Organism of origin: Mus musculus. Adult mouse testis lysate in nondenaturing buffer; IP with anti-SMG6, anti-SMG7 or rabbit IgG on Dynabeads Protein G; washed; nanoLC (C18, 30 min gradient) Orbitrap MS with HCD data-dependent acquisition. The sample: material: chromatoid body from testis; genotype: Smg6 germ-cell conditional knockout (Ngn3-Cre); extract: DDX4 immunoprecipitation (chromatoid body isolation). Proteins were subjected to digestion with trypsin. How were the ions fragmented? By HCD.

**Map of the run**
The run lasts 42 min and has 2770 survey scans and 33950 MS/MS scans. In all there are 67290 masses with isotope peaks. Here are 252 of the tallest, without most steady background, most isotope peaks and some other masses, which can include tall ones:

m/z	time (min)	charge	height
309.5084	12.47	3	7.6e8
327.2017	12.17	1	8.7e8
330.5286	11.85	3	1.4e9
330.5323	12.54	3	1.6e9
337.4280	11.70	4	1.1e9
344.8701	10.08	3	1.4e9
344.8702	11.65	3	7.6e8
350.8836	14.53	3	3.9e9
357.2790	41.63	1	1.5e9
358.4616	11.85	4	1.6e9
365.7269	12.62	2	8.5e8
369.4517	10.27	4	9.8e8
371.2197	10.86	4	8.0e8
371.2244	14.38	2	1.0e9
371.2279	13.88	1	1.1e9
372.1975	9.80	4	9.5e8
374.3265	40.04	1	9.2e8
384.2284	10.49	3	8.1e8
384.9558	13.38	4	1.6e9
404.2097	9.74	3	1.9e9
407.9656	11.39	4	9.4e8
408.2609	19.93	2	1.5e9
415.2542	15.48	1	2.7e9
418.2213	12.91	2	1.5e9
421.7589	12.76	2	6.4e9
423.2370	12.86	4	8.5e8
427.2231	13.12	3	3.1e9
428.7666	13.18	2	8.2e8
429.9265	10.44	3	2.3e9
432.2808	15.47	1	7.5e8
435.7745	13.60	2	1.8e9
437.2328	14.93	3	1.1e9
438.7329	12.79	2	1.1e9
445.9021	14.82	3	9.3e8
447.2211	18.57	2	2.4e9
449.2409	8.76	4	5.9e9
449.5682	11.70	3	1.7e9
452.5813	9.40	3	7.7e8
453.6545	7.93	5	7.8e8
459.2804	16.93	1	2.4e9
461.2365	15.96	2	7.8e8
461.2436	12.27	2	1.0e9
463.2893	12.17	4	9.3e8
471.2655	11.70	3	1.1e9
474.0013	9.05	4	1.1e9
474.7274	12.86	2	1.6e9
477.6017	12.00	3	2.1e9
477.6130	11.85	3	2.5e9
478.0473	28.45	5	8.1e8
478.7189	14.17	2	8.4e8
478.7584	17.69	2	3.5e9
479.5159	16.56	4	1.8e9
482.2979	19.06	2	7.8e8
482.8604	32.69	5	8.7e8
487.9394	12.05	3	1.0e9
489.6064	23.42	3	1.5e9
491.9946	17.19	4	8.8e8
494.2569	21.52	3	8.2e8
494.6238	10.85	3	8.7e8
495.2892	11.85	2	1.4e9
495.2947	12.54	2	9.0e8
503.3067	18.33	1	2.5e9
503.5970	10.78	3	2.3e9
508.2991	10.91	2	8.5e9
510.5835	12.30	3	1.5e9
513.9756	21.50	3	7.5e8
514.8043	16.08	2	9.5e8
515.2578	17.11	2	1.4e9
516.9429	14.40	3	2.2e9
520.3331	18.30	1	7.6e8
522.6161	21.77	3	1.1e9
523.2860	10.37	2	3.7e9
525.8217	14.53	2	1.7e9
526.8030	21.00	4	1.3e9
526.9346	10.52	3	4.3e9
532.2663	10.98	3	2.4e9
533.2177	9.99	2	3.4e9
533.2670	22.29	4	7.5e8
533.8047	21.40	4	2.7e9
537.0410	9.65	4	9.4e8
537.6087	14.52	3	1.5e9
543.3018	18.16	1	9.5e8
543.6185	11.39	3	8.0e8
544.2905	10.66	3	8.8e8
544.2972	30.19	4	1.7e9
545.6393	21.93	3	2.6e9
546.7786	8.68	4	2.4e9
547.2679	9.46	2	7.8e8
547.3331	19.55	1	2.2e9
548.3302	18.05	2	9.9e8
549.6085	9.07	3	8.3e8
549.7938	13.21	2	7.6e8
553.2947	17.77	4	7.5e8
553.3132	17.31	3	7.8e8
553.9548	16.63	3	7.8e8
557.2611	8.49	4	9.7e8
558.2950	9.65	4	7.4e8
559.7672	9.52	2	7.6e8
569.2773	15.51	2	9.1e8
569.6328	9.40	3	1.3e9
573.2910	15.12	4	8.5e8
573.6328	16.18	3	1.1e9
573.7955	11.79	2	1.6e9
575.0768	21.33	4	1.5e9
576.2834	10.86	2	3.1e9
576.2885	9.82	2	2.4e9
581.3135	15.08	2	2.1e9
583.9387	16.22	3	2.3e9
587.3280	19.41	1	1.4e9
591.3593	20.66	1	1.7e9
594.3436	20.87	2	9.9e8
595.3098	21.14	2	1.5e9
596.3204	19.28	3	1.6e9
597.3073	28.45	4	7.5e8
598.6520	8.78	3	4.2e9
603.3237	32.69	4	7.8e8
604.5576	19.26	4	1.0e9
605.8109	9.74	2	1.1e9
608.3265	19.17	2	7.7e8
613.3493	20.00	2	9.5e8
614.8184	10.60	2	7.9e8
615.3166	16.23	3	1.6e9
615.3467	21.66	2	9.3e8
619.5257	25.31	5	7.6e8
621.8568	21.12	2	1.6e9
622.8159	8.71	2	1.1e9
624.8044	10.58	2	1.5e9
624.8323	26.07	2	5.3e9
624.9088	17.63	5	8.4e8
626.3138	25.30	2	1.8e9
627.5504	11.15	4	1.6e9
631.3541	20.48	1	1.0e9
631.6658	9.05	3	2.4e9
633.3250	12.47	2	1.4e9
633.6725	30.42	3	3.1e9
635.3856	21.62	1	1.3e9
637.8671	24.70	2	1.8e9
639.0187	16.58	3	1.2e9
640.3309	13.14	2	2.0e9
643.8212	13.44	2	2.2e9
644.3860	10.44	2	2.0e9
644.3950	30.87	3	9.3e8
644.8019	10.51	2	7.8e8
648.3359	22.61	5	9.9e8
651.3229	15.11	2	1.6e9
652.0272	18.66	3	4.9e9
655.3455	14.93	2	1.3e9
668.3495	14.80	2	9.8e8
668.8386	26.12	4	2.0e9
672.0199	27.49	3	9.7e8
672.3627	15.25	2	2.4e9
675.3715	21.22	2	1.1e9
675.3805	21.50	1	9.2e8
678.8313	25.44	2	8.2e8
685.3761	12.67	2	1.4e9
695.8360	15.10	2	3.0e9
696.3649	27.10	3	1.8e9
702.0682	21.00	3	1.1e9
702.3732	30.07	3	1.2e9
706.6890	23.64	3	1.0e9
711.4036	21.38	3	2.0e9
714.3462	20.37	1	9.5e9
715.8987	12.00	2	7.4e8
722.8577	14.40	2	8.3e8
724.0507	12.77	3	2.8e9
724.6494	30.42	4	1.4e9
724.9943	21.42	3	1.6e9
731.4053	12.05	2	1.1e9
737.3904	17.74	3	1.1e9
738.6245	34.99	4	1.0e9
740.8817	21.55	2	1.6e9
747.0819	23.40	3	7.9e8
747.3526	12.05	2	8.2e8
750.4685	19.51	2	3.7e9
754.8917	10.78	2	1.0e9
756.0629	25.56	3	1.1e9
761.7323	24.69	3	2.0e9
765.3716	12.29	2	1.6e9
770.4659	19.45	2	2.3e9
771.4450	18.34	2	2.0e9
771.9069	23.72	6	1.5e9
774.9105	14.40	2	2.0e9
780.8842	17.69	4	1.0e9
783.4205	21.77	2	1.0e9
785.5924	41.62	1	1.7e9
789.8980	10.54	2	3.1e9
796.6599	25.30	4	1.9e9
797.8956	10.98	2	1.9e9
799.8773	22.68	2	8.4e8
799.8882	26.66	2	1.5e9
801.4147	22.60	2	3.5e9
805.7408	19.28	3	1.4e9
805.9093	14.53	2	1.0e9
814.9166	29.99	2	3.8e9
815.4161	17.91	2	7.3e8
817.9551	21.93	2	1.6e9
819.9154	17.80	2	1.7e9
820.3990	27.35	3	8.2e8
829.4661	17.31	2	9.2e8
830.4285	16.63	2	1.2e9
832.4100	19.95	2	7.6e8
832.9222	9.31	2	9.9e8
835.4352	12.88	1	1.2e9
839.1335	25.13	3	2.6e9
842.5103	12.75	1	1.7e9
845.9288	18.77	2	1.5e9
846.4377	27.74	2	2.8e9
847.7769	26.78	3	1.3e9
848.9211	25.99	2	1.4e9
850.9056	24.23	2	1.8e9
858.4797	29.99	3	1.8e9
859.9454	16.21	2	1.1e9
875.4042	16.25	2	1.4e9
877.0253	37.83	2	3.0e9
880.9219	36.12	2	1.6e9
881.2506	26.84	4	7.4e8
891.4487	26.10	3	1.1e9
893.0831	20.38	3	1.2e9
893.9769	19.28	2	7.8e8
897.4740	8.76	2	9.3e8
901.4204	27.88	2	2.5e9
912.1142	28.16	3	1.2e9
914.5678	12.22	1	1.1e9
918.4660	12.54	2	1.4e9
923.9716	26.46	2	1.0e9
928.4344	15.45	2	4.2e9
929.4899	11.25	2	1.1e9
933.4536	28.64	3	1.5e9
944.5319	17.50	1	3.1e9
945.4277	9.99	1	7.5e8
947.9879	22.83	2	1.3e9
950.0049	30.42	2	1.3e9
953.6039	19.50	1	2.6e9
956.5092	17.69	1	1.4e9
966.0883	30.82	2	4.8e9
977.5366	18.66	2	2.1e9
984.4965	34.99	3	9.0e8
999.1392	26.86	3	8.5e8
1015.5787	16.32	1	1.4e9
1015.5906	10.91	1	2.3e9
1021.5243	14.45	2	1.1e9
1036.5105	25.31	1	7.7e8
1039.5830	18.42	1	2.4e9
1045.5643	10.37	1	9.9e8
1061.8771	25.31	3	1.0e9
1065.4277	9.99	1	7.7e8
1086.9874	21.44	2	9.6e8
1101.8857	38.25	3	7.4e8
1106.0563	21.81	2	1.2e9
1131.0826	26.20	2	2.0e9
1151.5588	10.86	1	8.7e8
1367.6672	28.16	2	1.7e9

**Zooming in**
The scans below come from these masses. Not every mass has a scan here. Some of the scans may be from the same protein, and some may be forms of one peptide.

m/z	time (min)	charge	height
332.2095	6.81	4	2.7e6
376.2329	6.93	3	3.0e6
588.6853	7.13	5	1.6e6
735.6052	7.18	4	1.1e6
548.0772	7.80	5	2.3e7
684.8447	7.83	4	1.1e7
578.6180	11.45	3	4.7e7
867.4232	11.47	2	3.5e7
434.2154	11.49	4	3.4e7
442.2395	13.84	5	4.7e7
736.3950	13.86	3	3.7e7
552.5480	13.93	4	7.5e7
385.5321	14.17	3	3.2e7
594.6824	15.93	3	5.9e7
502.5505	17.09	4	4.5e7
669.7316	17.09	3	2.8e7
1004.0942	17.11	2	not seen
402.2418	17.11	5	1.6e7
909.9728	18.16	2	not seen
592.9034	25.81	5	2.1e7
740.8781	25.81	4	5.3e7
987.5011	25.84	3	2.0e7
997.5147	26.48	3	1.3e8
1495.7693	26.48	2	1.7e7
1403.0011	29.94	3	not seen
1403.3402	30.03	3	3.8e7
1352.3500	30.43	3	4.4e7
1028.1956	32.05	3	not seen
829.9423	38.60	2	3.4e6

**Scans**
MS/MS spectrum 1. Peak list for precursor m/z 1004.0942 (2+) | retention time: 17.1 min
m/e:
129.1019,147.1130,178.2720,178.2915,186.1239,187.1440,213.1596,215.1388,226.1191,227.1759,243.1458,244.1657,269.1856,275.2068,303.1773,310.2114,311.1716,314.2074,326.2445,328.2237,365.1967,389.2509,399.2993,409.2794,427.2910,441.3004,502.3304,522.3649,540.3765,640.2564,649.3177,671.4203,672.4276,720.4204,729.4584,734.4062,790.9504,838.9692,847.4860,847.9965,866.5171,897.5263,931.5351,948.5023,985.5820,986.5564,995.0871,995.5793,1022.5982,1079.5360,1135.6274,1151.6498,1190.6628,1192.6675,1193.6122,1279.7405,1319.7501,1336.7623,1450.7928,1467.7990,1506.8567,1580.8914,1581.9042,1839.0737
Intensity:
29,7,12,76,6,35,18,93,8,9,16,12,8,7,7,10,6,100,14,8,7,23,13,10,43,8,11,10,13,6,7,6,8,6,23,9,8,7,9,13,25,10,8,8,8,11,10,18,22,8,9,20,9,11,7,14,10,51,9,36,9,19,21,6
Ion assignments: y1-H2O at 129.10; y1 at 147.11; internal GK at 186.12; a2 at 187.14; internal LV at 213.16; b2 at 215.14; internal LL at 227.18; internal NK at 243.15; y2 at 275.21; b3 at 314.21; internal LVL at 326.24; y3 at 389.25; b4-H2O at 409.28; b4 at 427.29; y4 at 502.33; b5-H2O at 522.36; b5 at 540.38; b6 at 671.42; y6 at 672.43; y7 at 729.46; y14++ at 734.41; y15++ at 790.95; y16-NH3++ at 838.97; y16++ at 847.49; y8 at 866.52; b9 at 985.58; p-H2O++ at 995.09; p-NH3++ at 995.58; y10 at 1022.60; y11 at 1151.65; y12 at 1279.74; y13-NH3 at 1319.75; y13 at 1336.76; y14-NH3 at 1450.79; y14 at 1467.80; y15 at 1580.89; y15 isotope at 1581.90
Peptide matches: {"TLVLLMGKEGVHGGLINKK": "firm, 99%"}
From: Profilin-1 (Pfn1, P62962)

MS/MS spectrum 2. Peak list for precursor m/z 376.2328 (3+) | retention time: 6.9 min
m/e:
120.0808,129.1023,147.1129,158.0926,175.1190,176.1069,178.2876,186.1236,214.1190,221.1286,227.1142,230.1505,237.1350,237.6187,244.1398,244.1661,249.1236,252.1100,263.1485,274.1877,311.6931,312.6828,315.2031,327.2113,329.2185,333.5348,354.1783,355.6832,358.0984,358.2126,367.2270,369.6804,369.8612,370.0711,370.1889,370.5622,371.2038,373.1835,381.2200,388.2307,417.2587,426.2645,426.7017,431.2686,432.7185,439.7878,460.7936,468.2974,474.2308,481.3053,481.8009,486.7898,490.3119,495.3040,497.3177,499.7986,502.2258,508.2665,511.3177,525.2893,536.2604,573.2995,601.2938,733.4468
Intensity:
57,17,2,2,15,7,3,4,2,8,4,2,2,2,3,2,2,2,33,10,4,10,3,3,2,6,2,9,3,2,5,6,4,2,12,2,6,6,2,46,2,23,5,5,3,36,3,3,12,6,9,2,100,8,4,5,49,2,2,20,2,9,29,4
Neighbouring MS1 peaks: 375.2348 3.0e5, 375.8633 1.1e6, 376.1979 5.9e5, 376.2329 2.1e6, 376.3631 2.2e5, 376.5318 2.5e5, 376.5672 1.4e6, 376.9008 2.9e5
Ion assignments: immonium F at 120.08; y1-H2O at 129.10; y1 at 147.11; a2 at 221.13; y2 at 244.17; b2 at 249.12; y5++ at 327.21; y6-NH3++ at 367.23; y7++ at 439.79; y8-H2O++ at 481.31; y8-NH3++ at 481.80; y8++ at 490.31; y4 at 497.32; y6-NH3 at 733.45
Peptide matches: {"FTKPRPRPK": "firm, 99%"}
From: Hypoxia up-regulated protein 1 (Hyou1, Q9JKR6)

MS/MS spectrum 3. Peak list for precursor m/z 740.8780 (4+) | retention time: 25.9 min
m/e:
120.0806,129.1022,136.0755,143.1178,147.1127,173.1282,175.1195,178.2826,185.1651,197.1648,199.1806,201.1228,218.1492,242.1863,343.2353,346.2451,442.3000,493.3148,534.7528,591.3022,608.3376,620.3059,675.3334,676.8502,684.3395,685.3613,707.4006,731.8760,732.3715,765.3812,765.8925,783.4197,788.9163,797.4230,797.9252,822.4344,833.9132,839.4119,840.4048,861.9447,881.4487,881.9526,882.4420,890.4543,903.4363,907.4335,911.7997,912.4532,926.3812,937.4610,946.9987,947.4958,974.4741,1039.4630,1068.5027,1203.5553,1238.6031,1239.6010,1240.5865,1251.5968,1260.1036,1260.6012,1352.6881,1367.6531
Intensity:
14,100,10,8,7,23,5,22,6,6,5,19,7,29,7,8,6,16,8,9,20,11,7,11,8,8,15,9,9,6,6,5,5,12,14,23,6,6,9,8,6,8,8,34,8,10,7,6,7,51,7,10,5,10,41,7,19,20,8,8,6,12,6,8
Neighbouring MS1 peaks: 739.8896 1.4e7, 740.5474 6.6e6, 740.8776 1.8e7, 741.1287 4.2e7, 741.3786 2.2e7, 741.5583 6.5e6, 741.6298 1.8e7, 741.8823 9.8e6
Ion assignments: immonium F at 120.08; y1-H2O at 129.10; y1 at 147.11; y2-NH3 at 201.12; y2 at 218.15; b2 at 242.19; b3 at 343.24; y3 at 346.25; b4 at 442.30; y4 at 493.31; y9++ at 534.75; y10++ at 591.30; y5 at 608.34; y12-H2O++ at 675.33; b13++ at 676.85; y12++ at 684.34; y6 at 707.40; b14-H2O++ at 731.88; b14-NH3++ at 732.37; b15-NH3++ at 788.92; b15++ at 797.42; b15++ isotope at 797.93; y7 at 822.43; y15++ at 840.40; b16++ at 861.94; b17-H2O++ at 881.45; b17-NH3++ at 881.95; b17++ at 890.45; y8 at 937.46; b18++ at 947.00; b18++ isotope at 947.50; y17++ at 974.47; y9 at 1068.50; y22++ at 1203.56; y11 at 1238.60; y11 isotope at 1239.60; y23-NH3++ at 1251.60; y23++ at 1260.10; y23++ isotope at 1260.60; b13 at 1352.69; y12 at 1367.65
Peptide matches: {"LKTVLSANADHMAQIEGLMDDVDFKAK": "firm, 99%"}
From: Hypoxia up-regulated protein 1 (Hyou1, Q9JKR6)

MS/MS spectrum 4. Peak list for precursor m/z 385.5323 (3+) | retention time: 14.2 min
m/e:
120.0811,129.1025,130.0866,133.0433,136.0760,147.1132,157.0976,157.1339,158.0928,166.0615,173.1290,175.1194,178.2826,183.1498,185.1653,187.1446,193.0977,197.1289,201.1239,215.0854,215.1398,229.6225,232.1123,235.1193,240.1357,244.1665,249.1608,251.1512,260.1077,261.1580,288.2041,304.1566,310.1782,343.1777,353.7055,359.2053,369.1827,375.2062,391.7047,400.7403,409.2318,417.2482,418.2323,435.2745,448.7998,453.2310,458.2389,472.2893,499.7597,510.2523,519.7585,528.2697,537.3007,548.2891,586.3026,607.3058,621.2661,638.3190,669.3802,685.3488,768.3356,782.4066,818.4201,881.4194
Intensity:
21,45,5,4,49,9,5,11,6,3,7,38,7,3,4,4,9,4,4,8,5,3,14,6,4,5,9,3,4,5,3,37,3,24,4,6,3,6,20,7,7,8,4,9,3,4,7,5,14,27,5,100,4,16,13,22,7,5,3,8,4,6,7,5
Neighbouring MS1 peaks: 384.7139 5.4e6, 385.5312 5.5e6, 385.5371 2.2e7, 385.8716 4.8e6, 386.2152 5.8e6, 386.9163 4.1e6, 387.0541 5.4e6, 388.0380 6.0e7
Ion assignments: a1 at 133.04; y1-NH3 at 158.09; y1 at 175.12; a2 at 232.11; b2 at 260.11; b5++ at 304.16; y5++ at 343.18; y6++ at 391.70; y3 at 417.25; y4 at 548.29; b5 at 607.31; y5 at 685.35; y6 at 782.41
Peptide matches: {"C(cam)VLPHMIER": "firm, 99%"}
From: Dehydrogenase/reductase SDR family member 7 (Dhrs7, Q9CXR1)

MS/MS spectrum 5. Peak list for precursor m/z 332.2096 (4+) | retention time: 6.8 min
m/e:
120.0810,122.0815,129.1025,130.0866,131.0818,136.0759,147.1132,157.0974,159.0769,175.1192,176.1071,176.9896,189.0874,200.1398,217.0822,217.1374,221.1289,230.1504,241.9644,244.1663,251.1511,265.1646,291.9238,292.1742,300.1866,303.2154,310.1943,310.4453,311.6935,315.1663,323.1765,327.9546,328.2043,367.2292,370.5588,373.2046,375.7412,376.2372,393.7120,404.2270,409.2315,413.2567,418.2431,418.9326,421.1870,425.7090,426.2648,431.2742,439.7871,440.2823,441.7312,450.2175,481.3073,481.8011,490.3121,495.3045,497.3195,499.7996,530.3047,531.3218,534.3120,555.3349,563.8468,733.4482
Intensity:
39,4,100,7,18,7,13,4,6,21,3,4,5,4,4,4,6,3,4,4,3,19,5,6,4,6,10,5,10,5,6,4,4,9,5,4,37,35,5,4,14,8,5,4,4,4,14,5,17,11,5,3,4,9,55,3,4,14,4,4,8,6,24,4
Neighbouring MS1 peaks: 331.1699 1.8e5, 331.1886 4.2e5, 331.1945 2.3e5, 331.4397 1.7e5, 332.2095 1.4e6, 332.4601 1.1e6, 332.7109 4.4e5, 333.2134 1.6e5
Compared with scan 2, this peptide measures about 199.13 Da heavier. Shared peaks include that scan's y1, y2, y4, y7++ and y8++.
Ion assignments: immonium F at 120.08; y1-H2O at 129.10; y1-NH3 at 130.09; y1 at 147.11; b2 at 200.14; internal TK at 230.15; y2 at 244.17; p-NH3++++ at 327.95; b6-H2O++ at 328.20; y6-NH3++ at 367.23; y6++ at 375.74; y9+++ at 376.24; y10+++ at 418.93; y7-NH3++ at 431.27; y7++ at 439.79; y8-H2O++ at 481.31; y8-NH3++ at 481.80; y8++ at 490.31; y4 at 497.32; y9-NH3++ at 555.33; y9++ at 563.85; y6-NH3 at 733.45
Peptide matches: {"AKFTKPRPRPK": "firm, 99%"}
From: Hypoxia up-regulated protein 1 (Hyou1, Q9JKR6)

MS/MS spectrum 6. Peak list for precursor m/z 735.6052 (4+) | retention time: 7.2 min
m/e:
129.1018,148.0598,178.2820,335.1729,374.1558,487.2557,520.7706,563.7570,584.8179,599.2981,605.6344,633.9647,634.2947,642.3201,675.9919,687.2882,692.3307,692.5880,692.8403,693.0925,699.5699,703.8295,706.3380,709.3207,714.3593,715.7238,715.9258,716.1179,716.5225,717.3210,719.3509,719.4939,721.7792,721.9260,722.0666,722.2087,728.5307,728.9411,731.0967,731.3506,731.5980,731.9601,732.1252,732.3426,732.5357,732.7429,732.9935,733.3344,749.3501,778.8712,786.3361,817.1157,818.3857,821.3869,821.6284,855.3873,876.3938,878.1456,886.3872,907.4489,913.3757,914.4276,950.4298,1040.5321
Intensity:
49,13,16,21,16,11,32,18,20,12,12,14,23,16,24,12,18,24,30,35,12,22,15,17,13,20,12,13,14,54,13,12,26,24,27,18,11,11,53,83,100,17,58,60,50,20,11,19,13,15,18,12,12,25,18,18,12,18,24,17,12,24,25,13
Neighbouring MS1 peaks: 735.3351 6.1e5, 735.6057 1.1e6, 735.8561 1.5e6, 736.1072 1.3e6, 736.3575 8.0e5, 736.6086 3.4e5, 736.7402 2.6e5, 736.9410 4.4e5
Ion assignments: y1-H2O at 129.10; y4 at 487.26; y9++ at 520.77; b11++ at 563.76; y10++ at 584.82; b18+++ at 633.96; b18+++ isotope at 634.29; y18+++ at 675.99; b13++ at 692.33; y25++++ at 692.59; y25++++ isotope at 692.84; y25++++ 2nd isotope at 693.09; b20+++ at 709.32; y13++ at 714.36; p-H2O++++ at 731.10; p-NH3++++ at 731.35; p-NH3++++ isotope at 731.60; b21+++ at 732.99; b21+++ isotope at 733.33; y14++ at 778.87; b8 at 786.34; b23+++ at 818.39; b17++ at 886.39; y16++ at 907.45; b9 at 914.43; b18++ at 950.43; y9 at 1040.53
Peptide matches: {"GDAAREGEKPDEKESGDKPEAQKPNEK": "good, 90%"}
From: Hypoxia up-regulated protein 1 (Hyou1, Q9JKR6)

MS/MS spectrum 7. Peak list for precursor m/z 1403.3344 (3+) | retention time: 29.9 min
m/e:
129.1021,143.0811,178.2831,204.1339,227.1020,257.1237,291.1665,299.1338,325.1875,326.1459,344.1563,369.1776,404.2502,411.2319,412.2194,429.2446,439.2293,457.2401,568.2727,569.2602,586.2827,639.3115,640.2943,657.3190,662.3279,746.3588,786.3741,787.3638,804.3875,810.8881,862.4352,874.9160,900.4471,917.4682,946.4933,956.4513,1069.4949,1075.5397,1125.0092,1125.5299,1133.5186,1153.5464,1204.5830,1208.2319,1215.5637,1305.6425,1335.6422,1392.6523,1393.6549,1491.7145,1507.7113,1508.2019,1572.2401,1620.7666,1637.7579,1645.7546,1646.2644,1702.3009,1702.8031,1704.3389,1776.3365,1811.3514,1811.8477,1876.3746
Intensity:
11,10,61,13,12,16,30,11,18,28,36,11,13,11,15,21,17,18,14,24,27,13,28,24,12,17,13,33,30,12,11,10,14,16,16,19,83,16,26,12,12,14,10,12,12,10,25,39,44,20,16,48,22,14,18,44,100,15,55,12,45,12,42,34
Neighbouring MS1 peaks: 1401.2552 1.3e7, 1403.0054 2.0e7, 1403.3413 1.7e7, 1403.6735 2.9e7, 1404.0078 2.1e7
Ion assignments: y1-H2O at 129.10; b2 at 143.08; y2 at 204.13; internal PE at 227.10; b3 at 257.12; y3 at 291.17; b4-H2O at 326.15; b4 at 344.16; y4 at 404.25; a5 at 429.24; b5-H2O at 439.23; b5 at 457.24; b6-H2O at 568.27; b6-NH3 at 569.26; b6 at 586.28; b7-H2O at 639.31; b7-NH3 at 640.29; b7 at 657.32; y6 at 662.33; y13++ at 746.36; b8-H2O at 786.37; b8-NH3 at 787.36; b8 at 804.39; y14++ at 810.89; y15++ at 874.92; b9-NH3 at 900.45; b9 at 917.47; y8 at 946.49; y16++ at 956.45; y18++ at 1069.49; y9 at 1075.54; y19-NH3++ at 1125.01; y19++ at 1133.52; y10 at 1204.58; y22++ at 1335.64; y12 at 1392.65; y12 isotope at 1393.65; y13 at 1491.71; y25++ at 1508.20; y14 at 1620.77; y27-NH3++ at 1637.76; y27++ at 1646.26; y28++ at 1702.80; y29++ at 1776.34; y30++ at 1811.85; y31++ at 1876.37
Peptide matches: {"AANSLEAFIFETQ(deam)DKLYQPEYQEVSTEEQREEISGK": "tentative, 55%", "AANSLEAFIFETQDKLYQ(deam)PEYQEVSTEEQREEISGK": "speculative, 20%", "other": "speculative, 25%"}
From: Hypoxia up-regulated protein 1 (Hyou1, Q9JKR6), if the peptide is right

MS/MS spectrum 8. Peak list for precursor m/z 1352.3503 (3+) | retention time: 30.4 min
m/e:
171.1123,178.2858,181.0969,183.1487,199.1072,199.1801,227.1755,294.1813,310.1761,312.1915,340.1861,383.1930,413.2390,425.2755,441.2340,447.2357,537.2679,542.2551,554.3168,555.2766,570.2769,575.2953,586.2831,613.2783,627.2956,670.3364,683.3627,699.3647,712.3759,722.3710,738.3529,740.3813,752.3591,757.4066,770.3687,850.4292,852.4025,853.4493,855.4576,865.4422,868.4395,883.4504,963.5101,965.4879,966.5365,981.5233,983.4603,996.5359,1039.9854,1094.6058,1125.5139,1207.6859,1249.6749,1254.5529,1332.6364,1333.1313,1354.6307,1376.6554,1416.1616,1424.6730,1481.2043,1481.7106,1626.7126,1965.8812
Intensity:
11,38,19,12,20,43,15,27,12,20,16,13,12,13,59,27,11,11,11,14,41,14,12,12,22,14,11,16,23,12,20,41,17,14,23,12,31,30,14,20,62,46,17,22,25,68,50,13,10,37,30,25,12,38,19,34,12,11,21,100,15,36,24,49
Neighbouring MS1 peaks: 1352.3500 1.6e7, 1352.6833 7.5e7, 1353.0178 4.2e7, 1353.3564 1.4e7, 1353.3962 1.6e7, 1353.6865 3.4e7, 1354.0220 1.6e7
Ion assignments: internal GL at 171.11; internal PT-H2O at 181.10; internal PT at 199.11; a2 at 199.18; b2 at 227.18; internal IPT-H2O at 294.18; y2 at 310.18; internal IPT at 312.19; internal PLE at 340.19; internal PSPT at 383.19; b4 at 425.28; internal PTLE at 441.23; y3 at 447.24; internal PSPTAT at 555.28; internal PTLEE at 570.28; y4 at 575.30; internal PTATSQ at 586.28; internal PLESDA at 613.28; internal PTLEEG at 627.30; y5 at 738.35; y6 at 852.40; y7 at 965.49; b9 at 966.54; y16++ at 983.46; y17++ at 1039.99; b10 at 1094.61; y8 at 1125.51; b11 at 1207.69; y9 at 1254.55; y23++ at 1332.64; y23++ isotope at 1333.13; y25-NH3++ at 1416.16; y11 at 1424.67; y26++ at 1481.20; y26++ isotope at 1481.71; y13 at 1626.71; y16 at 1965.88
Peptide matches: {"IIPTLEEGLQLPSPTATSQLPLESDAVEC(cam)LNYQHYK": "firm, 99%"}
From: Heterogeneous nuclear ribonucleoprotein K (Hnrnpk, P61979)

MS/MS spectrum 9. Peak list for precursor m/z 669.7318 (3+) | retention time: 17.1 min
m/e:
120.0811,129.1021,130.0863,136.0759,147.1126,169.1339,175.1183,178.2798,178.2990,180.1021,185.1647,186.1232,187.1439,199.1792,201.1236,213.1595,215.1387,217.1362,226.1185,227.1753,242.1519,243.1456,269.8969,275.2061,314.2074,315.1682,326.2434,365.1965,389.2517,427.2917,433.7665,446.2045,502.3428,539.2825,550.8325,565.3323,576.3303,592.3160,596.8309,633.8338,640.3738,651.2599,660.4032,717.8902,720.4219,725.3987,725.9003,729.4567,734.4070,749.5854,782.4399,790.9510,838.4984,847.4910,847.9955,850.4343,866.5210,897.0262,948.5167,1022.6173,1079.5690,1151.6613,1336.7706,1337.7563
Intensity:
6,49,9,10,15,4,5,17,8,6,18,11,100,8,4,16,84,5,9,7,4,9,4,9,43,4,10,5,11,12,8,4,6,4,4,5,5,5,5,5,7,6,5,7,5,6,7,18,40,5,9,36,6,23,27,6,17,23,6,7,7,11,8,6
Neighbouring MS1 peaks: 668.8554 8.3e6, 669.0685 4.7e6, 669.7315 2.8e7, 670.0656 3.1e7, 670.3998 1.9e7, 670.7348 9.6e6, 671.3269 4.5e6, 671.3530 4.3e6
Same neutral mass as scan 1, at another charge and at about the same time. Recurring here: scan 1's y7, y8, y10, y11, y13, y14++, y15++ and y16++.
Ion assignments: y1-H2O at 129.10; y1-NH3 at 130.09; y1 at 147.11; internal LV-CO at 185.16; internal GK at 186.12; a2 at 187.14; internal LL-CO at 199.18; internal LV at 213.16; b2 at 215.14; internal LL at 227.18; internal NK at 243.15; y2 at 275.21; b3 at 314.21; internal GKE at 315.17; internal LVL at 326.24; y3 at 389.25; b4 at 427.29; y8++ at 433.77; internal MGKE at 446.20; y4 at 502.34; y16+++ at 565.33; y11++ at 576.33; y12++ at 640.37; y14-H2O++ at 725.40; y14-NH3++ at 725.90; y7 at 729.46; y14++ at 734.41; y15-NH3++ at 782.44; y15++ at 790.95; y16-H2O++ at 838.50; y16++ at 847.49; y16++ isotope at 848.00; y8 at 866.52; y17++ at 897.03; y10 at 1022.62; y11 at 1151.66; y13 at 1336.77
Peptide matches: {"TLVLLMGKEGVHGGLINKK": "firm, 99%"}
From: Profilin-1 (Pfn1, P62962)

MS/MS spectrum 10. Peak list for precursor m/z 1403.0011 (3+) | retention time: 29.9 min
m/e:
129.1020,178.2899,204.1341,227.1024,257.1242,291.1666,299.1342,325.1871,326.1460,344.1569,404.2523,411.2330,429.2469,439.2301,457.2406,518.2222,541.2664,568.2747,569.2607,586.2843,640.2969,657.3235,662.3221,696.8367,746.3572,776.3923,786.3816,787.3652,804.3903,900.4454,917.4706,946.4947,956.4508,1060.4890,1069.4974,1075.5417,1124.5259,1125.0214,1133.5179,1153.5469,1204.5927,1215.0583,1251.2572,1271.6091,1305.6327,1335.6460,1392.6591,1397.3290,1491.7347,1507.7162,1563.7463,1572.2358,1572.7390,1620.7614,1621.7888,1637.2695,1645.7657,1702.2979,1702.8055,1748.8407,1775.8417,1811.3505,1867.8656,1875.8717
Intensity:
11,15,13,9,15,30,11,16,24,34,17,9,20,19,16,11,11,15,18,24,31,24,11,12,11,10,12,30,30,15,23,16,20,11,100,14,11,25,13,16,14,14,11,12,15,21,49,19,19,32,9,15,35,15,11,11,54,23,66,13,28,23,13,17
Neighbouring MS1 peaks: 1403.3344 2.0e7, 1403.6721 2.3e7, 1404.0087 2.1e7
Ion assignments: y1-H2O at 129.10; y2 at 204.13; internal PE at 227.10; b3 at 257.12; y3 at 291.17; b4-H2O at 326.15; b4 at 344.16; y4 at 404.25; a5 at 429.25; b5-H2O at 439.23; b5 at 457.24; internal YQPE at 518.22; b6-H2O at 568.27; b6-NH3 at 569.26; b6 at 586.28; b7-NH3 at 640.30; b7 at 657.32; y12++ at 696.84; y13++ at 746.36; a8 at 776.39; b8-H2O at 786.38; b8-NH3 at 787.37; b8 at 804.39; b9-NH3 at 900.45; b9 at 917.47; y8 at 946.49; y16++ at 956.45; y18-H2O++ at 1060.49; y18++ at 1069.50; y9 at 1075.54; y19-H2O++ at 1124.53; y19-NH3++ at 1125.02; y19++ at 1133.52; y10 at 1204.59; y20++ at 1215.06; y21++ at 1271.61; y11 at 1305.63; y22++ at 1335.65; y12 at 1392.66; p-NH3+++ at 1397.33; y13 at 1491.73; y25++ at 1507.72; y26-NH3++ at 1563.75; y26++ at 1572.24; y26++ isotope at 1572.74; y14 at 1620.76; y27-NH3++ at 1637.27; y27++ at 1645.77; y28++ at 1702.30; y28++ isotope at 1702.81; y15 at 1748.84; y29++ at 1775.84; y30++ at 1811.35; y31++ at 1875.87
Peptide matches: {"AANSLEAFIFETQDKLYQPEYQEVSTEEQREEISGK": "firm, 99%"}
From: Hypoxia up-regulated protein 1 (Hyou1, Q9JKR6)

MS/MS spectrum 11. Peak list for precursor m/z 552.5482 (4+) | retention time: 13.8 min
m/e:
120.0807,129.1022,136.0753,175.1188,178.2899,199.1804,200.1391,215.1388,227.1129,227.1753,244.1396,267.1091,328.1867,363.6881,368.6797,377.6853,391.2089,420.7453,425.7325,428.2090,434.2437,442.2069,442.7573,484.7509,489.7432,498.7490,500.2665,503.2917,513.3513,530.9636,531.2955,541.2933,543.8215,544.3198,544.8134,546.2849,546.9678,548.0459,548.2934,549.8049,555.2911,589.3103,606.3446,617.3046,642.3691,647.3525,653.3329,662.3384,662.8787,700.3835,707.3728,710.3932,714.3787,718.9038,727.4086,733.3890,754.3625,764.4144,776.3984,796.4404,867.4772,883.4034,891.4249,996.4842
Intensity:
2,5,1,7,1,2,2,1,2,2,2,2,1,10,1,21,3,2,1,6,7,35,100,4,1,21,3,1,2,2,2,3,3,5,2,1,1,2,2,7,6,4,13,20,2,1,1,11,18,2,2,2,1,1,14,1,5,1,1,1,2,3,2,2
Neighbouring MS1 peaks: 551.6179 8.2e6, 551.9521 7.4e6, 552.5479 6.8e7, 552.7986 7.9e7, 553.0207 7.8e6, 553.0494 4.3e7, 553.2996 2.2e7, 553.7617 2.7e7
Ion assignments: immonium F at 120.08; y1 at 175.12; internal LI-CO at 199.18; b2-NH3 at 227.11; internal LI at 227.18; b2 at 244.14; internal EH at 267.11; internal IVD at 328.19; b6-H2O++ at 368.68; b6++ at 377.69; b3 at 391.21; y7-NH3++ at 434.24; b7++ at 442.21; y7++ at 442.76; b8-H2O++ at 489.74; b8++ at 498.75; y8++ at 500.27; y4 at 503.29; y13+++ at 530.96; y13+++ isotope at 531.30; y9-NH3++ at 541.29; b9-H2O++ at 546.28; p-H2O++++ at 548.05; p-NH3++++ at 548.29; y9++ at 549.80; b9++ at 555.29; a5 at 589.31; y10++ at 606.34; b5 at 617.30; y5-NH3 at 642.37; b11-H2O++ at 653.33; b11++ at 662.34; internal PQRQTV at 710.39; y12-NH3++ at 718.90; y12++ at 727.41; b6 at 754.36; y7-NH3 at 867.48; b7 at 883.40; b8 at 996.48
Peptide matches: {"SRFPEHELIVDPQRQTVR": "firm, 99%"}
From: Hypoxia up-regulated protein 1 (Hyou1, Q9JKR6)

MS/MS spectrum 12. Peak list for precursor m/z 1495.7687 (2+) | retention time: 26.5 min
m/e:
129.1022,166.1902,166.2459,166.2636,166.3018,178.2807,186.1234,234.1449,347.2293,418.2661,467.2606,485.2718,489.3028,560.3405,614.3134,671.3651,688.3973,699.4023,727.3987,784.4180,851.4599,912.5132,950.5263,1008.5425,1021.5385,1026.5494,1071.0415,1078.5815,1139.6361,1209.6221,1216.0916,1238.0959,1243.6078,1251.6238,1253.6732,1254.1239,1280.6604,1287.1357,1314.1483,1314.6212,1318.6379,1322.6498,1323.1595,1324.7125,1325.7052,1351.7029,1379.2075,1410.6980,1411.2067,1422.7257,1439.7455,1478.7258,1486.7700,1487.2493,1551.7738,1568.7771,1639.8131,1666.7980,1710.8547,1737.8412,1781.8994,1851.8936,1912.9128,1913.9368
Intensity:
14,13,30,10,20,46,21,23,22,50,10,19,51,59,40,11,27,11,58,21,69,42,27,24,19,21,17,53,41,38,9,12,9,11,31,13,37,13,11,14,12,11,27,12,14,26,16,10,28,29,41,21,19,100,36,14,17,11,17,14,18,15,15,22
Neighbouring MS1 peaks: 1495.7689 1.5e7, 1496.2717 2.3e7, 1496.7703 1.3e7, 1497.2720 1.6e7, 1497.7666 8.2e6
Ion assignments: y1-H2O at 129.10; internal GK at 186.12; y2 at 234.14; y3 at 347.23; y4 at 418.27; b5-H2O at 467.26; b5 at 485.27; y5 at 489.30; y6 at 560.34; b6 at 614.31; y7-NH3 at 671.37; y7 at 688.40; a7 at 699.40; b7 at 727.40; b8 at 784.42; y8 at 851.46; b9 at 912.51; y9 at 950.53; b10-H2O at 1008.54; b10 at 1026.55; y11 at 1078.58; b11 at 1139.64; y12 at 1209.62; b24++ at 1216.09; b25++ at 1251.62; b12 at 1253.67; y13 at 1280.66; b26++ at 1287.14; b27-NH3++ at 1314.15; b27++ at 1322.65; b27++ isotope at 1323.16; b13 at 1324.71; b13 isotope at 1325.71; y14 at 1351.70; b28++ at 1379.21; y28++ at 1410.70; y28++ isotope at 1411.21; y15 at 1422.73; b14 at 1439.75; p-H2O++ at 1486.77; p-NH3++ at 1487.25; y16 at 1551.77; b15 at 1568.78; b16 at 1639.81; y17 at 1666.80; b17 at 1710.85; y18 at 1737.84; b18 at 1781.90; y19 at 1851.89; b19 at 1912.91
Peptide matches: {"AVGKEELGKNINADEAAAMGAVYQAAALSK": "firm, 99%"}
From: Hypoxia up-regulated protein 1 (Hyou1, Q9JKR6)

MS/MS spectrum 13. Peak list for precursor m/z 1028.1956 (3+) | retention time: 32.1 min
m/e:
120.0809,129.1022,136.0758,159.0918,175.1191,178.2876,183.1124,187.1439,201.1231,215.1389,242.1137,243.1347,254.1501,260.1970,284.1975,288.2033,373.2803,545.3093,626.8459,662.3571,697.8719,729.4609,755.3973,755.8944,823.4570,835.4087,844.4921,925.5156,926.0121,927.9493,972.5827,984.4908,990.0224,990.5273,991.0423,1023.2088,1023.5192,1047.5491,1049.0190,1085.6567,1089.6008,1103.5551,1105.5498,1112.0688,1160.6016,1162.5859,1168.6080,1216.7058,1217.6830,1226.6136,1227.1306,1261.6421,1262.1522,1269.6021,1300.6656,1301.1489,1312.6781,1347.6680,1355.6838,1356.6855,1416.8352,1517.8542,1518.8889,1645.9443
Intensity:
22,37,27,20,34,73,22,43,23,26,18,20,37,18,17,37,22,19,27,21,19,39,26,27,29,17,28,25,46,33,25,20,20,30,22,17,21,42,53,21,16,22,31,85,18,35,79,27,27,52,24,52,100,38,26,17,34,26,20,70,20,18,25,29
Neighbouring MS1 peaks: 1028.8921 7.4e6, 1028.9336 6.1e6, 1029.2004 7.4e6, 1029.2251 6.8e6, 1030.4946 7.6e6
Ion assignments: immonium F at 120.08; immonium W at 159.09; y1 at 175.12; b2-H2O at 183.11; b2 at 201.12; b3-H2O at 254.15; y2 at 288.20; y6 at 729.46; y15++ at 823.46; y7 at 844.49; y17++ at 925.52; y17++ isotope at 926.01; y8 at 972.58; y18++ at 990.02; y18++ isotope at 990.53; y19++ at 1047.55; y9 at 1085.66; y20-NH3++ at 1103.56; y20++ at 1112.07; y21++ at 1168.61; y10 at 1216.71; y22++ at 1261.64; y22++ isotope at 1262.15; y24++ at 1355.68; y12 at 1416.84; y13 at 1517.85; y15 at 1645.94
Peptide matches: {"LSATSTWLEDEGFGATTVMLKDKLAELR": "firm, 99%"}
From: Hypoxia up-regulated protein 1 (Hyou1, Q9JKR6)

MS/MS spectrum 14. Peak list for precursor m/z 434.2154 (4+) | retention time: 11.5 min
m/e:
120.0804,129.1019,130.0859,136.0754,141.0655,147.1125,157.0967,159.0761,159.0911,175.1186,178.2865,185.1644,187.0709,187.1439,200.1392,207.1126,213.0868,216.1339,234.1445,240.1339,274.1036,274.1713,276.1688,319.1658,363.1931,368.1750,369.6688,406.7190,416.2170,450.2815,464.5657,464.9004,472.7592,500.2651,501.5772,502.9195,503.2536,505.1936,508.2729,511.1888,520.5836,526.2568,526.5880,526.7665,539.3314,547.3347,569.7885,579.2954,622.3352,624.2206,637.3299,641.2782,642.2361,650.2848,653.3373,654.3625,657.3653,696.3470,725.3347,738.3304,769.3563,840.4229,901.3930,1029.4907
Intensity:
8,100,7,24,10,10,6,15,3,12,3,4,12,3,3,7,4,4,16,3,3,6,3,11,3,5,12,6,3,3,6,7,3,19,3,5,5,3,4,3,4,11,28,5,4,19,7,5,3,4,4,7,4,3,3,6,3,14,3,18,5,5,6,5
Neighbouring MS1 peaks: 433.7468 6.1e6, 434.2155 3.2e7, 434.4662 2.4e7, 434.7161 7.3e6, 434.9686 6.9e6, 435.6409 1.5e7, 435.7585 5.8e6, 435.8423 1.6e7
Ion assignments: immonium F at 120.08; a2 at 129.10; y1-NH3 at 130.09; immonium Y at 136.08; y1 at 147.11; b2 at 157.10; internal GE-CO at 159.08; internal GE at 187.07; internal PD at 213.09; y2-H2O at 216.13; y2 at 234.14; internal GES at 274.10; internal FK at 276.17; y6++ at 369.67; y11+++ at 464.57; y11+++ isotope at 464.90; internal PDYE at 505.19; y13+++ at 526.59; y9++ at 579.30; y5 at 641.28; y11++ at 696.35; y6 at 738.33; y7 at 901.39; y8 at 1029.49
Peptide matches: {"GVGESFKKYPDYESK": "firm, 99%"}
From: Hypoxia up-regulated protein 1 (Hyou1, Q9JKR6)

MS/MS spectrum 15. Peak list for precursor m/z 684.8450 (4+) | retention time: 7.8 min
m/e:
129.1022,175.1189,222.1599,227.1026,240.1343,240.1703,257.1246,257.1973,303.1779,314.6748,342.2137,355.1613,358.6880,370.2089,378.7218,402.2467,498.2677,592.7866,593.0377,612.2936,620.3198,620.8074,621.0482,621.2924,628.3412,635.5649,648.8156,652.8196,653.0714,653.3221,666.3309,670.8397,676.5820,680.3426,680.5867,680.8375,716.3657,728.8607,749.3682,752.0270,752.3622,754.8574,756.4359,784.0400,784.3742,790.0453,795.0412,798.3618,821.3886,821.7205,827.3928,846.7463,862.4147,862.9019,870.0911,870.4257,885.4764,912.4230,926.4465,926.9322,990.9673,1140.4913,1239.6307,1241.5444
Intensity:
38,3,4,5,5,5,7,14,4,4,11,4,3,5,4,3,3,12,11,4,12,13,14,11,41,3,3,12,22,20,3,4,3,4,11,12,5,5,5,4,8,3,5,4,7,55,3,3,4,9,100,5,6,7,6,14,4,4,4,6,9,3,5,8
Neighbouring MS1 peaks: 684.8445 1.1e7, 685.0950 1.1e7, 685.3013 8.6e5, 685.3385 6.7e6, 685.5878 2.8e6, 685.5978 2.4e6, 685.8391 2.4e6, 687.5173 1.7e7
Ion assignments: b2++ at 129.10; y1 at 175.12; internal PE at 227.10; b2-NH3 at 240.17; b2 at 257.20; y2 at 303.18; y5++ at 314.67; internal PEQ at 355.16; y6-NH3++ at 370.21; y6++ at 378.72; y3 at 402.25; y8-H2O++ at 498.27; y10++ at 620.32; y5 at 628.34; y21++++ at 652.82; y21++++ isotope at 653.07; y21++++ 2nd isotope at 653.32; y16+++ at 666.33; y11++ at 670.84; p-H2O++++ at 680.34; p-NH3++++ at 680.59; p-NH3++++ isotope at 680.84; b12++ at 749.37; y18+++ at 752.03; y18+++ isotope at 752.36; y6 at 756.44; y19+++ at 795.04; y20+++ at 827.39; b14++ at 862.41; y21+++ at 870.09; y21+++ isotope at 870.43; y7 at 885.48; b15++ at 926.45; b16++ at 990.97; y10 at 1239.63
Peptide matches: {"KKPEQENREQETPEQEKPEVQR": "firm, 99%"}
From: H2B.W histone 2 (H2bw2, Q9DAB5)

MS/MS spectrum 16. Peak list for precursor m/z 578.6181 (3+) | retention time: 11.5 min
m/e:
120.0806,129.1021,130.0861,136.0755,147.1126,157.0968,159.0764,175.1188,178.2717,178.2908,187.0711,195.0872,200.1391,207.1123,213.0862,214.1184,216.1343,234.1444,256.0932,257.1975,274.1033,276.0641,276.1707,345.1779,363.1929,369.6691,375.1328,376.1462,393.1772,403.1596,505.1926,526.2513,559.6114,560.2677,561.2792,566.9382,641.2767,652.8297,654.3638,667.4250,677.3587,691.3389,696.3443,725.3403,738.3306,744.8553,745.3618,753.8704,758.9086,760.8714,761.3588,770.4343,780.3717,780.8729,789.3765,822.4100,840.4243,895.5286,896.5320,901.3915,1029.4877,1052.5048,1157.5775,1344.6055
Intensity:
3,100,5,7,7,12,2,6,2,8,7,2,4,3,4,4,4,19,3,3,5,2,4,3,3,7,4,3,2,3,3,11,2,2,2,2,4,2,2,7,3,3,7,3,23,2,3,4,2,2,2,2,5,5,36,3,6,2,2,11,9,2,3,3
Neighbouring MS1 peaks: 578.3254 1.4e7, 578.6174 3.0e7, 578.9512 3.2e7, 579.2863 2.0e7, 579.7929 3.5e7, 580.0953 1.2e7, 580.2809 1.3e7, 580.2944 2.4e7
Same neutral mass as scan 14, at another charge and at about the same time. The peaks in common include scan 14's y1, y2, y5, y6, y6++, y7, y8 and y11++.
Ion assignments: immonium F at 120.08; a2 at 129.10; y1-NH3 at 130.09; immonium Y at 136.08; y1 at 147.11; b2 at 157.10; internal GE-CO at 159.08; internal GE at 187.07; internal PD at 213.09; b3 at 214.12; y2-H2O at 216.13; y2 at 234.14; internal GES-H2O at 256.09; internal KK at 257.20; internal GES at 274.10; internal FK at 276.17; y3-H2O at 345.18; y6++ at 369.67; internal PDYE at 505.19; y4 at 526.25; y14+++ at 559.61; y5 at 641.28; y10++ at 652.83; y11++ at 696.34; y6 at 738.33; y12++ at 760.87; y13-H2O++ at 780.37; y13-H2O++ isotope at 780.87; y13++ at 789.38; y7 at 901.39; y8 at 1029.49; y9 at 1157.58
Peptide matches: {"GVGESFKKYPDYESK": "firm, 99%"}
From: Hypoxia up-regulated protein 1 (Hyou1, Q9JKR6)

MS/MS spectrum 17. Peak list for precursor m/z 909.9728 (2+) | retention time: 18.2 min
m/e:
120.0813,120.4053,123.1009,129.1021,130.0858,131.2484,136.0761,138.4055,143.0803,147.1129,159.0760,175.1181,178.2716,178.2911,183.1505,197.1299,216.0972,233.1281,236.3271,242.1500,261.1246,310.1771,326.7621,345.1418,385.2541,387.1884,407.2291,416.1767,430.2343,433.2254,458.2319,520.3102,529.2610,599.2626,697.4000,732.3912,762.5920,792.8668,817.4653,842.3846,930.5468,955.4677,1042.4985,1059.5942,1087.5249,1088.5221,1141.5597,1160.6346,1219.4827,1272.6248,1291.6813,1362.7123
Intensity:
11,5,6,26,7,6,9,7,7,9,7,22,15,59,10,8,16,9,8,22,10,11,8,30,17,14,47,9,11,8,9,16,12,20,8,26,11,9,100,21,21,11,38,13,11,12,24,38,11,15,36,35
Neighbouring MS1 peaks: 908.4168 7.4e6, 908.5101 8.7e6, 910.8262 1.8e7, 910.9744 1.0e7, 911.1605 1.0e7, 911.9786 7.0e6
Ion assignments: immonium F at 120.08; y1-H2O at 129.10; y1-NH3 at 130.09; immonium Y at 136.08; y1 at 147.11; b2 at 242.15; y2 at 310.18; y3 at 407.23; y4 at 520.31; y9-NH3++ at 529.26; y6 at 732.39
Peptide matches: {"IQNFKNNLDPDLPYK": "good, 90%"}
From: Dehydrogenase/reductase SDR family member 7 (Dhrs7, Q9CXR1)
Likely co-fragmented peptide: AASDIAMTELPPTHPIR/2 at m/z 910.47, with b2 at 143.08; y1 at 175.12; b4 at 345.14; y3 at 385.25; y7 at 817.47; y8 at 930.55; y9 at 1059.59; y11 at 1291.68; y12 at 1362.71

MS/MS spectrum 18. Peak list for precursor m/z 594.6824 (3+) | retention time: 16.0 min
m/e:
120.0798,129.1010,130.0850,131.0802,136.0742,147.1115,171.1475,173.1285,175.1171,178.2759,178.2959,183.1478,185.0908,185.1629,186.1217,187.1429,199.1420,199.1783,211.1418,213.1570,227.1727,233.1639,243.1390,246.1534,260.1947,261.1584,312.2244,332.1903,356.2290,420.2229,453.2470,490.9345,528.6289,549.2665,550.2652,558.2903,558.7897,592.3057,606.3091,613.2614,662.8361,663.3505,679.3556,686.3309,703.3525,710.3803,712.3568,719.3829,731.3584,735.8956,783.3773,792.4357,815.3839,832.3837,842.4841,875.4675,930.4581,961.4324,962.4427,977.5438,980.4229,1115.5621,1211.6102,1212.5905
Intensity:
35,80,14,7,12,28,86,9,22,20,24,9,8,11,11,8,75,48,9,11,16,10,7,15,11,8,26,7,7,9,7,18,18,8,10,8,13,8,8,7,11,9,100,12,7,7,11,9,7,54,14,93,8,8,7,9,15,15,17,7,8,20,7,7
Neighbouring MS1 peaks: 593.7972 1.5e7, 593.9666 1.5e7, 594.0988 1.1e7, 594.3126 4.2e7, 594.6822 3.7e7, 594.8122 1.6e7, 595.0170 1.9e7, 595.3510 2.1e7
Ion assignments: y1-H2O at 129.10; y1-NH3 at 130.09; y1 at 147.11; a2 at 171.15; internal VL-CO at 185.16; internal GK at 186.12; b2 at 199.14; internal LI-CO at 199.18; internal VL at 213.16; internal LI at 227.17; y2 at 260.19; b3 at 312.22; y3 at 420.22; y13+++ at 490.93; y14+++ at 528.63; y4 at 549.27; y9++ at 558.29; y12++ at 679.36; y13++ at 735.90; y14++ at 792.44; y9 at 1115.56
Peptide matches: {"VVLIGGKPDRVVEC(cam)IK": "firm, 99%"}
From: Heterogeneous nuclear ribonucleoprotein K (Hnrnpk, P61979)

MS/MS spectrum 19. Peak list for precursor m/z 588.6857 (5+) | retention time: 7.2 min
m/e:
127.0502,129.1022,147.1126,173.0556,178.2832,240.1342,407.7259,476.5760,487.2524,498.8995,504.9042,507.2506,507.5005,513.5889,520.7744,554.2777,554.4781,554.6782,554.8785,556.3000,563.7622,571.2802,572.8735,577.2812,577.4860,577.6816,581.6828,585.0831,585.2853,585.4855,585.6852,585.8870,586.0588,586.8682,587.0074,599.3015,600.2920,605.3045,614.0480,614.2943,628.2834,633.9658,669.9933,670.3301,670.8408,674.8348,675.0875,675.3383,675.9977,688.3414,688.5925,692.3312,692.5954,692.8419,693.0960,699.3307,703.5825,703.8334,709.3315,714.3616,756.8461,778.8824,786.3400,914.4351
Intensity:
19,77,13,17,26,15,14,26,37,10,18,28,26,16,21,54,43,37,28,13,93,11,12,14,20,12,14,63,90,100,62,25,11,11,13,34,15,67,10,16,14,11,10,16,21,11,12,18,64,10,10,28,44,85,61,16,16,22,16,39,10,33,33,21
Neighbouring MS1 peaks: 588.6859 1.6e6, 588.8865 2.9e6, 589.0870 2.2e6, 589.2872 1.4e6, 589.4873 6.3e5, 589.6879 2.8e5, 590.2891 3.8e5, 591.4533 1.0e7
The same neutral mass as scan 6, at another charge and at about the same time. Recurring here: that scan's b13++, b18+++, b20+++, y4, y9++, y13++, y14++ and y18+++.
Ion assignments: y1-H2O at 129.10; y1 at 147.11; b2 at 173.06; y7++ at 407.73; y13+++ at 476.58; y4 at 487.25; b14+++ at 504.90; y9++ at 520.77; y25^5 at 554.28; y25^5 isotope at 554.48; y25^5 2nd isotope at 554.68; y25^5 3rd isotope at 554.88; b11++ at 563.76; y26^5 at 577.28; y26^5 isotope at 577.49; y26^5 2nd isotope at 577.68; p-H2O^5 at 585.08; p-NH3^5 at 585.29; p-NH3^5 isotope at 585.49; p-NH3^5 2nd isotope at 585.69; p-NH3^5 3rd isotope at 585.89; y16+++ at 605.30; b12++ at 628.28; b18+++ at 633.97; y12++ at 670.84; y18+++ at 676.00; b13++ at 692.33; b20+++ at 709.33; y13++ at 714.36; b14++ at 756.85; y14++ at 778.88; b8 at 786.34; b9 at 914.44
Peptide matches: {"GDAAREGEKPDEKESGDKPEAQKPNEK": "good, 90%"}
From: Hypoxia up-regulated protein 1 (Hyou1, Q9JKR6)

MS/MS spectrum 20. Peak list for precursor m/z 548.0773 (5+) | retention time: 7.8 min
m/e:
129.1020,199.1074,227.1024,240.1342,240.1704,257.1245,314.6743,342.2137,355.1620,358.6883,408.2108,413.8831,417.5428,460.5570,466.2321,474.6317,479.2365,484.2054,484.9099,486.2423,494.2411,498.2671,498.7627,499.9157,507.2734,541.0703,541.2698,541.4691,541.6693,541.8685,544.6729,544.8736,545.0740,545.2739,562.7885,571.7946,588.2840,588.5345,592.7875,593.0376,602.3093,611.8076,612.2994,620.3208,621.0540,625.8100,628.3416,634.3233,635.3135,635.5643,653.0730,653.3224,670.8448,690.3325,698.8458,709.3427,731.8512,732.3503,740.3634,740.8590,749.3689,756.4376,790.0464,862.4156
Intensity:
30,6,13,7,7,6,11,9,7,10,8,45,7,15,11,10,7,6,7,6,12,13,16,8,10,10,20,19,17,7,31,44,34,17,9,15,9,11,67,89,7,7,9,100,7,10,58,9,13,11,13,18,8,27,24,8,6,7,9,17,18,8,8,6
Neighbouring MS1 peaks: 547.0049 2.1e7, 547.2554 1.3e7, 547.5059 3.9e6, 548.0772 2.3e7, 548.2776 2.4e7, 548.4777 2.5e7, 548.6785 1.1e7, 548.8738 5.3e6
Same neutral mass as scan 15, at another charge and at about the same time. Recurring here: that scan's b2++, b12++, b14++, y5, y5++, y6, y10++ and y11++.
Ion assignments: b2++ at 129.10; internal TP at 199.11; internal PE at 227.10; b2-NH3 at 240.17; y5++ at 314.67; internal PEQ at 355.16; y10+++ at 413.88; b11+++ at 466.23; internal PEQE at 484.21; y8-H2O++ at 498.27; y8-NH3++ at 498.76; b12+++ at 499.92; y8++ at 507.27; p-NH3^5 at 544.67; p-NH3^5 isotope at 544.87; p-NH3^5 2nd isotope at 545.07; p-NH3^5 3rd isotope at 545.27; y9-H2O++ at 562.79; y9++ at 571.79; y10-NH3++ at 611.81; internal PEQEK at 612.30; y10++ at 620.32; b10-NH3++ at 625.81; y5 at 628.34; b10++ at 634.32; y11++ at 670.84; b11-NH3++ at 690.33; b11++ at 698.85; y17+++ at 709.34; b12-H2O++ at 740.36; b12-NH3++ at 740.86; b12++ at 749.37; y6 at 756.44; b14++ at 862.42
Peptide matches: {"KKPEQENREQETPEQEKPEVQR": "good, 90%"}
From: H2B.W histone 2 (H2bw2, Q9DAB5)

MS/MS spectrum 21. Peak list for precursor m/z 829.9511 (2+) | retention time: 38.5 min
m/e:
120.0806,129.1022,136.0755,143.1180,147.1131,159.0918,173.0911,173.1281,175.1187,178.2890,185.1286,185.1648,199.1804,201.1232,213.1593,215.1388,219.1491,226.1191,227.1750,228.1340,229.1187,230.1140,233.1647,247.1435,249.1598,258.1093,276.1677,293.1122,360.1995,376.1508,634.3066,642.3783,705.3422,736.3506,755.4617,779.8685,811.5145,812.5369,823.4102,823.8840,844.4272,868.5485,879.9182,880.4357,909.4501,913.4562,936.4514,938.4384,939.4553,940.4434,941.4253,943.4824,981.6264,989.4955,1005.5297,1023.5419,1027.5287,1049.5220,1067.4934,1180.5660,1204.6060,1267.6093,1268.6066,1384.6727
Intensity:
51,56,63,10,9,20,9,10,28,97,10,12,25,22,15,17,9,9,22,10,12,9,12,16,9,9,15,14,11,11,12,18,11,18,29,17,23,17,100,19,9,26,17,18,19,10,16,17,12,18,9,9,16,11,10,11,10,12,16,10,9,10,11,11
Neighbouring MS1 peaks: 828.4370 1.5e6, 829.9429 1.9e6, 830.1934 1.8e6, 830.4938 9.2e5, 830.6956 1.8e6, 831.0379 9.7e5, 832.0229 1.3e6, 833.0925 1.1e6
Ion assignments: no assignments
Peptide matches: unknown
A peptide near this m/z would explain some peaks: SVKDLVILLYETALLSSGFSLEDPQTHANR/4 at m/z 829.94, with y1 at 175.12; y3 at 360.20; b6 at 642.38; b7 at 755.46; b8 at 868.55; y8 at 938.44; y9 at 1067.49; y10 at 1180.57; y11 at 1267.61

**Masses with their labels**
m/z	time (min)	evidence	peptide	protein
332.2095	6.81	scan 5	AKFTKPRPRPK	Hyou1
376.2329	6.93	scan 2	FTKPRPRPK	Hyou1
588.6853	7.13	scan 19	GDAAREGEKPDEKESGDKPEAQKPNEK	Hyou1
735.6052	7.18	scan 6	GDAAREGEKPDEKESGDKPEAQKPNEK	Hyou1
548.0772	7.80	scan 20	KKPEQENREQETPEQEKPEVQR	H2bw2
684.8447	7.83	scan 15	KKPEQENREQETPEQEKPEVQR	H2bw2
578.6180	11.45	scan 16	GVGESFKKYPDYESK	Hyou1
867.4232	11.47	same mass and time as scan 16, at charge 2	GVGESFKKYPDYESK	Hyou1
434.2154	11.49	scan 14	GVGESFKKYPDYESK	Hyou1
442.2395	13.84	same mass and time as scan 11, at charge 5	SRFPEHELIVDPQRQTVR	Hyou1
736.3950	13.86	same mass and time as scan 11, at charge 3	SRFPEHELIVDPQRQTVR	Hyou1
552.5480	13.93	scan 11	SRFPEHELIVDPQRQTVR	Hyou1
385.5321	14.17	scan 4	C(cam)VLPHMIER	Dhrs7
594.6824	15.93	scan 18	VVLIGGKPDRVVEC(cam)IK	Hnrnpk
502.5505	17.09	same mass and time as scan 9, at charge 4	TLVLLMGKEGVHGGLINKK	Pfn1
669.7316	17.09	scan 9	TLVLLMGKEGVHGGLINKK	Pfn1
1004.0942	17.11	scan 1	TLVLLMGKEGVHGGLINKK	Pfn1
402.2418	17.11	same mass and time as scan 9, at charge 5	TLVLLMGKEGVHGGLINKK	Pfn1
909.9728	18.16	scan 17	IQNFKNNLDPDLPYK	Dhrs7
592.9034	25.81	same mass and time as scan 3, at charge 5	LKTVLSANADHMAQIEGLMDDVDFKAK	Hyou1
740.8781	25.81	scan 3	LKTVLSANADHMAQIEGLMDDVDFKAK	Hyou1
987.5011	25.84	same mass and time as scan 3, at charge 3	LKTVLSANADHMAQIEGLMDDVDFKAK	Hyou1
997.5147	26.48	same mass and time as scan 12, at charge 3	AVGKEELGKNINADEAAAMGAVYQAAALSK	Hyou1
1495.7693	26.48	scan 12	AVGKEELGKNINADEAAAMGAVYQAAALSK	Hyou1
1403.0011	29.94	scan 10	AANSLEAFIFETQDKLYQPEYQEVSTEEQREEISGK	Hyou1
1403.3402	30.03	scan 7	AANSLEAFIFETQ(deam)DKLYQPEYQEVSTEEQREEISGK (uncertain)	Hyou1, if the peptide is right
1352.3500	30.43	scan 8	IIPTLEEGLQLPSPTATSQLPLESDAVEC(cam)LNYQHYK	Hnrnpk
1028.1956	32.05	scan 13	LSATSTWLEDEGFGATTVMLKDKLAELR	Hyou1
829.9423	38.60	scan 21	not assigned	-

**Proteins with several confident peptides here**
- Scans 2, 3, 5, 6, 10, 11, 12, 13, 14, 16 and 19: 9 peptides of Hypoxia up-regulated protein 1 (Hyou1, Q9JKR6). These scans cover residues 118-135, 316-342, 399-428, 523-537, 643-669, 739-802 and 909-919 of its 999 residues. Scan 7 may belong here too.
- Scans 4 and 17: 2 peptides of Dehydrogenase/reductase SDR family member 7 (Dhrs7, Q9CXR1). These scans cover residues 172-180 and 317-331 of its 338 residues.
- Scans 8 and 18: 2 peptides of Heterogeneous nuclear ribonucleoprotein K (Hnrnpk, P61979). These scans cover residues 104-139 and 192-207 of its 463 residues.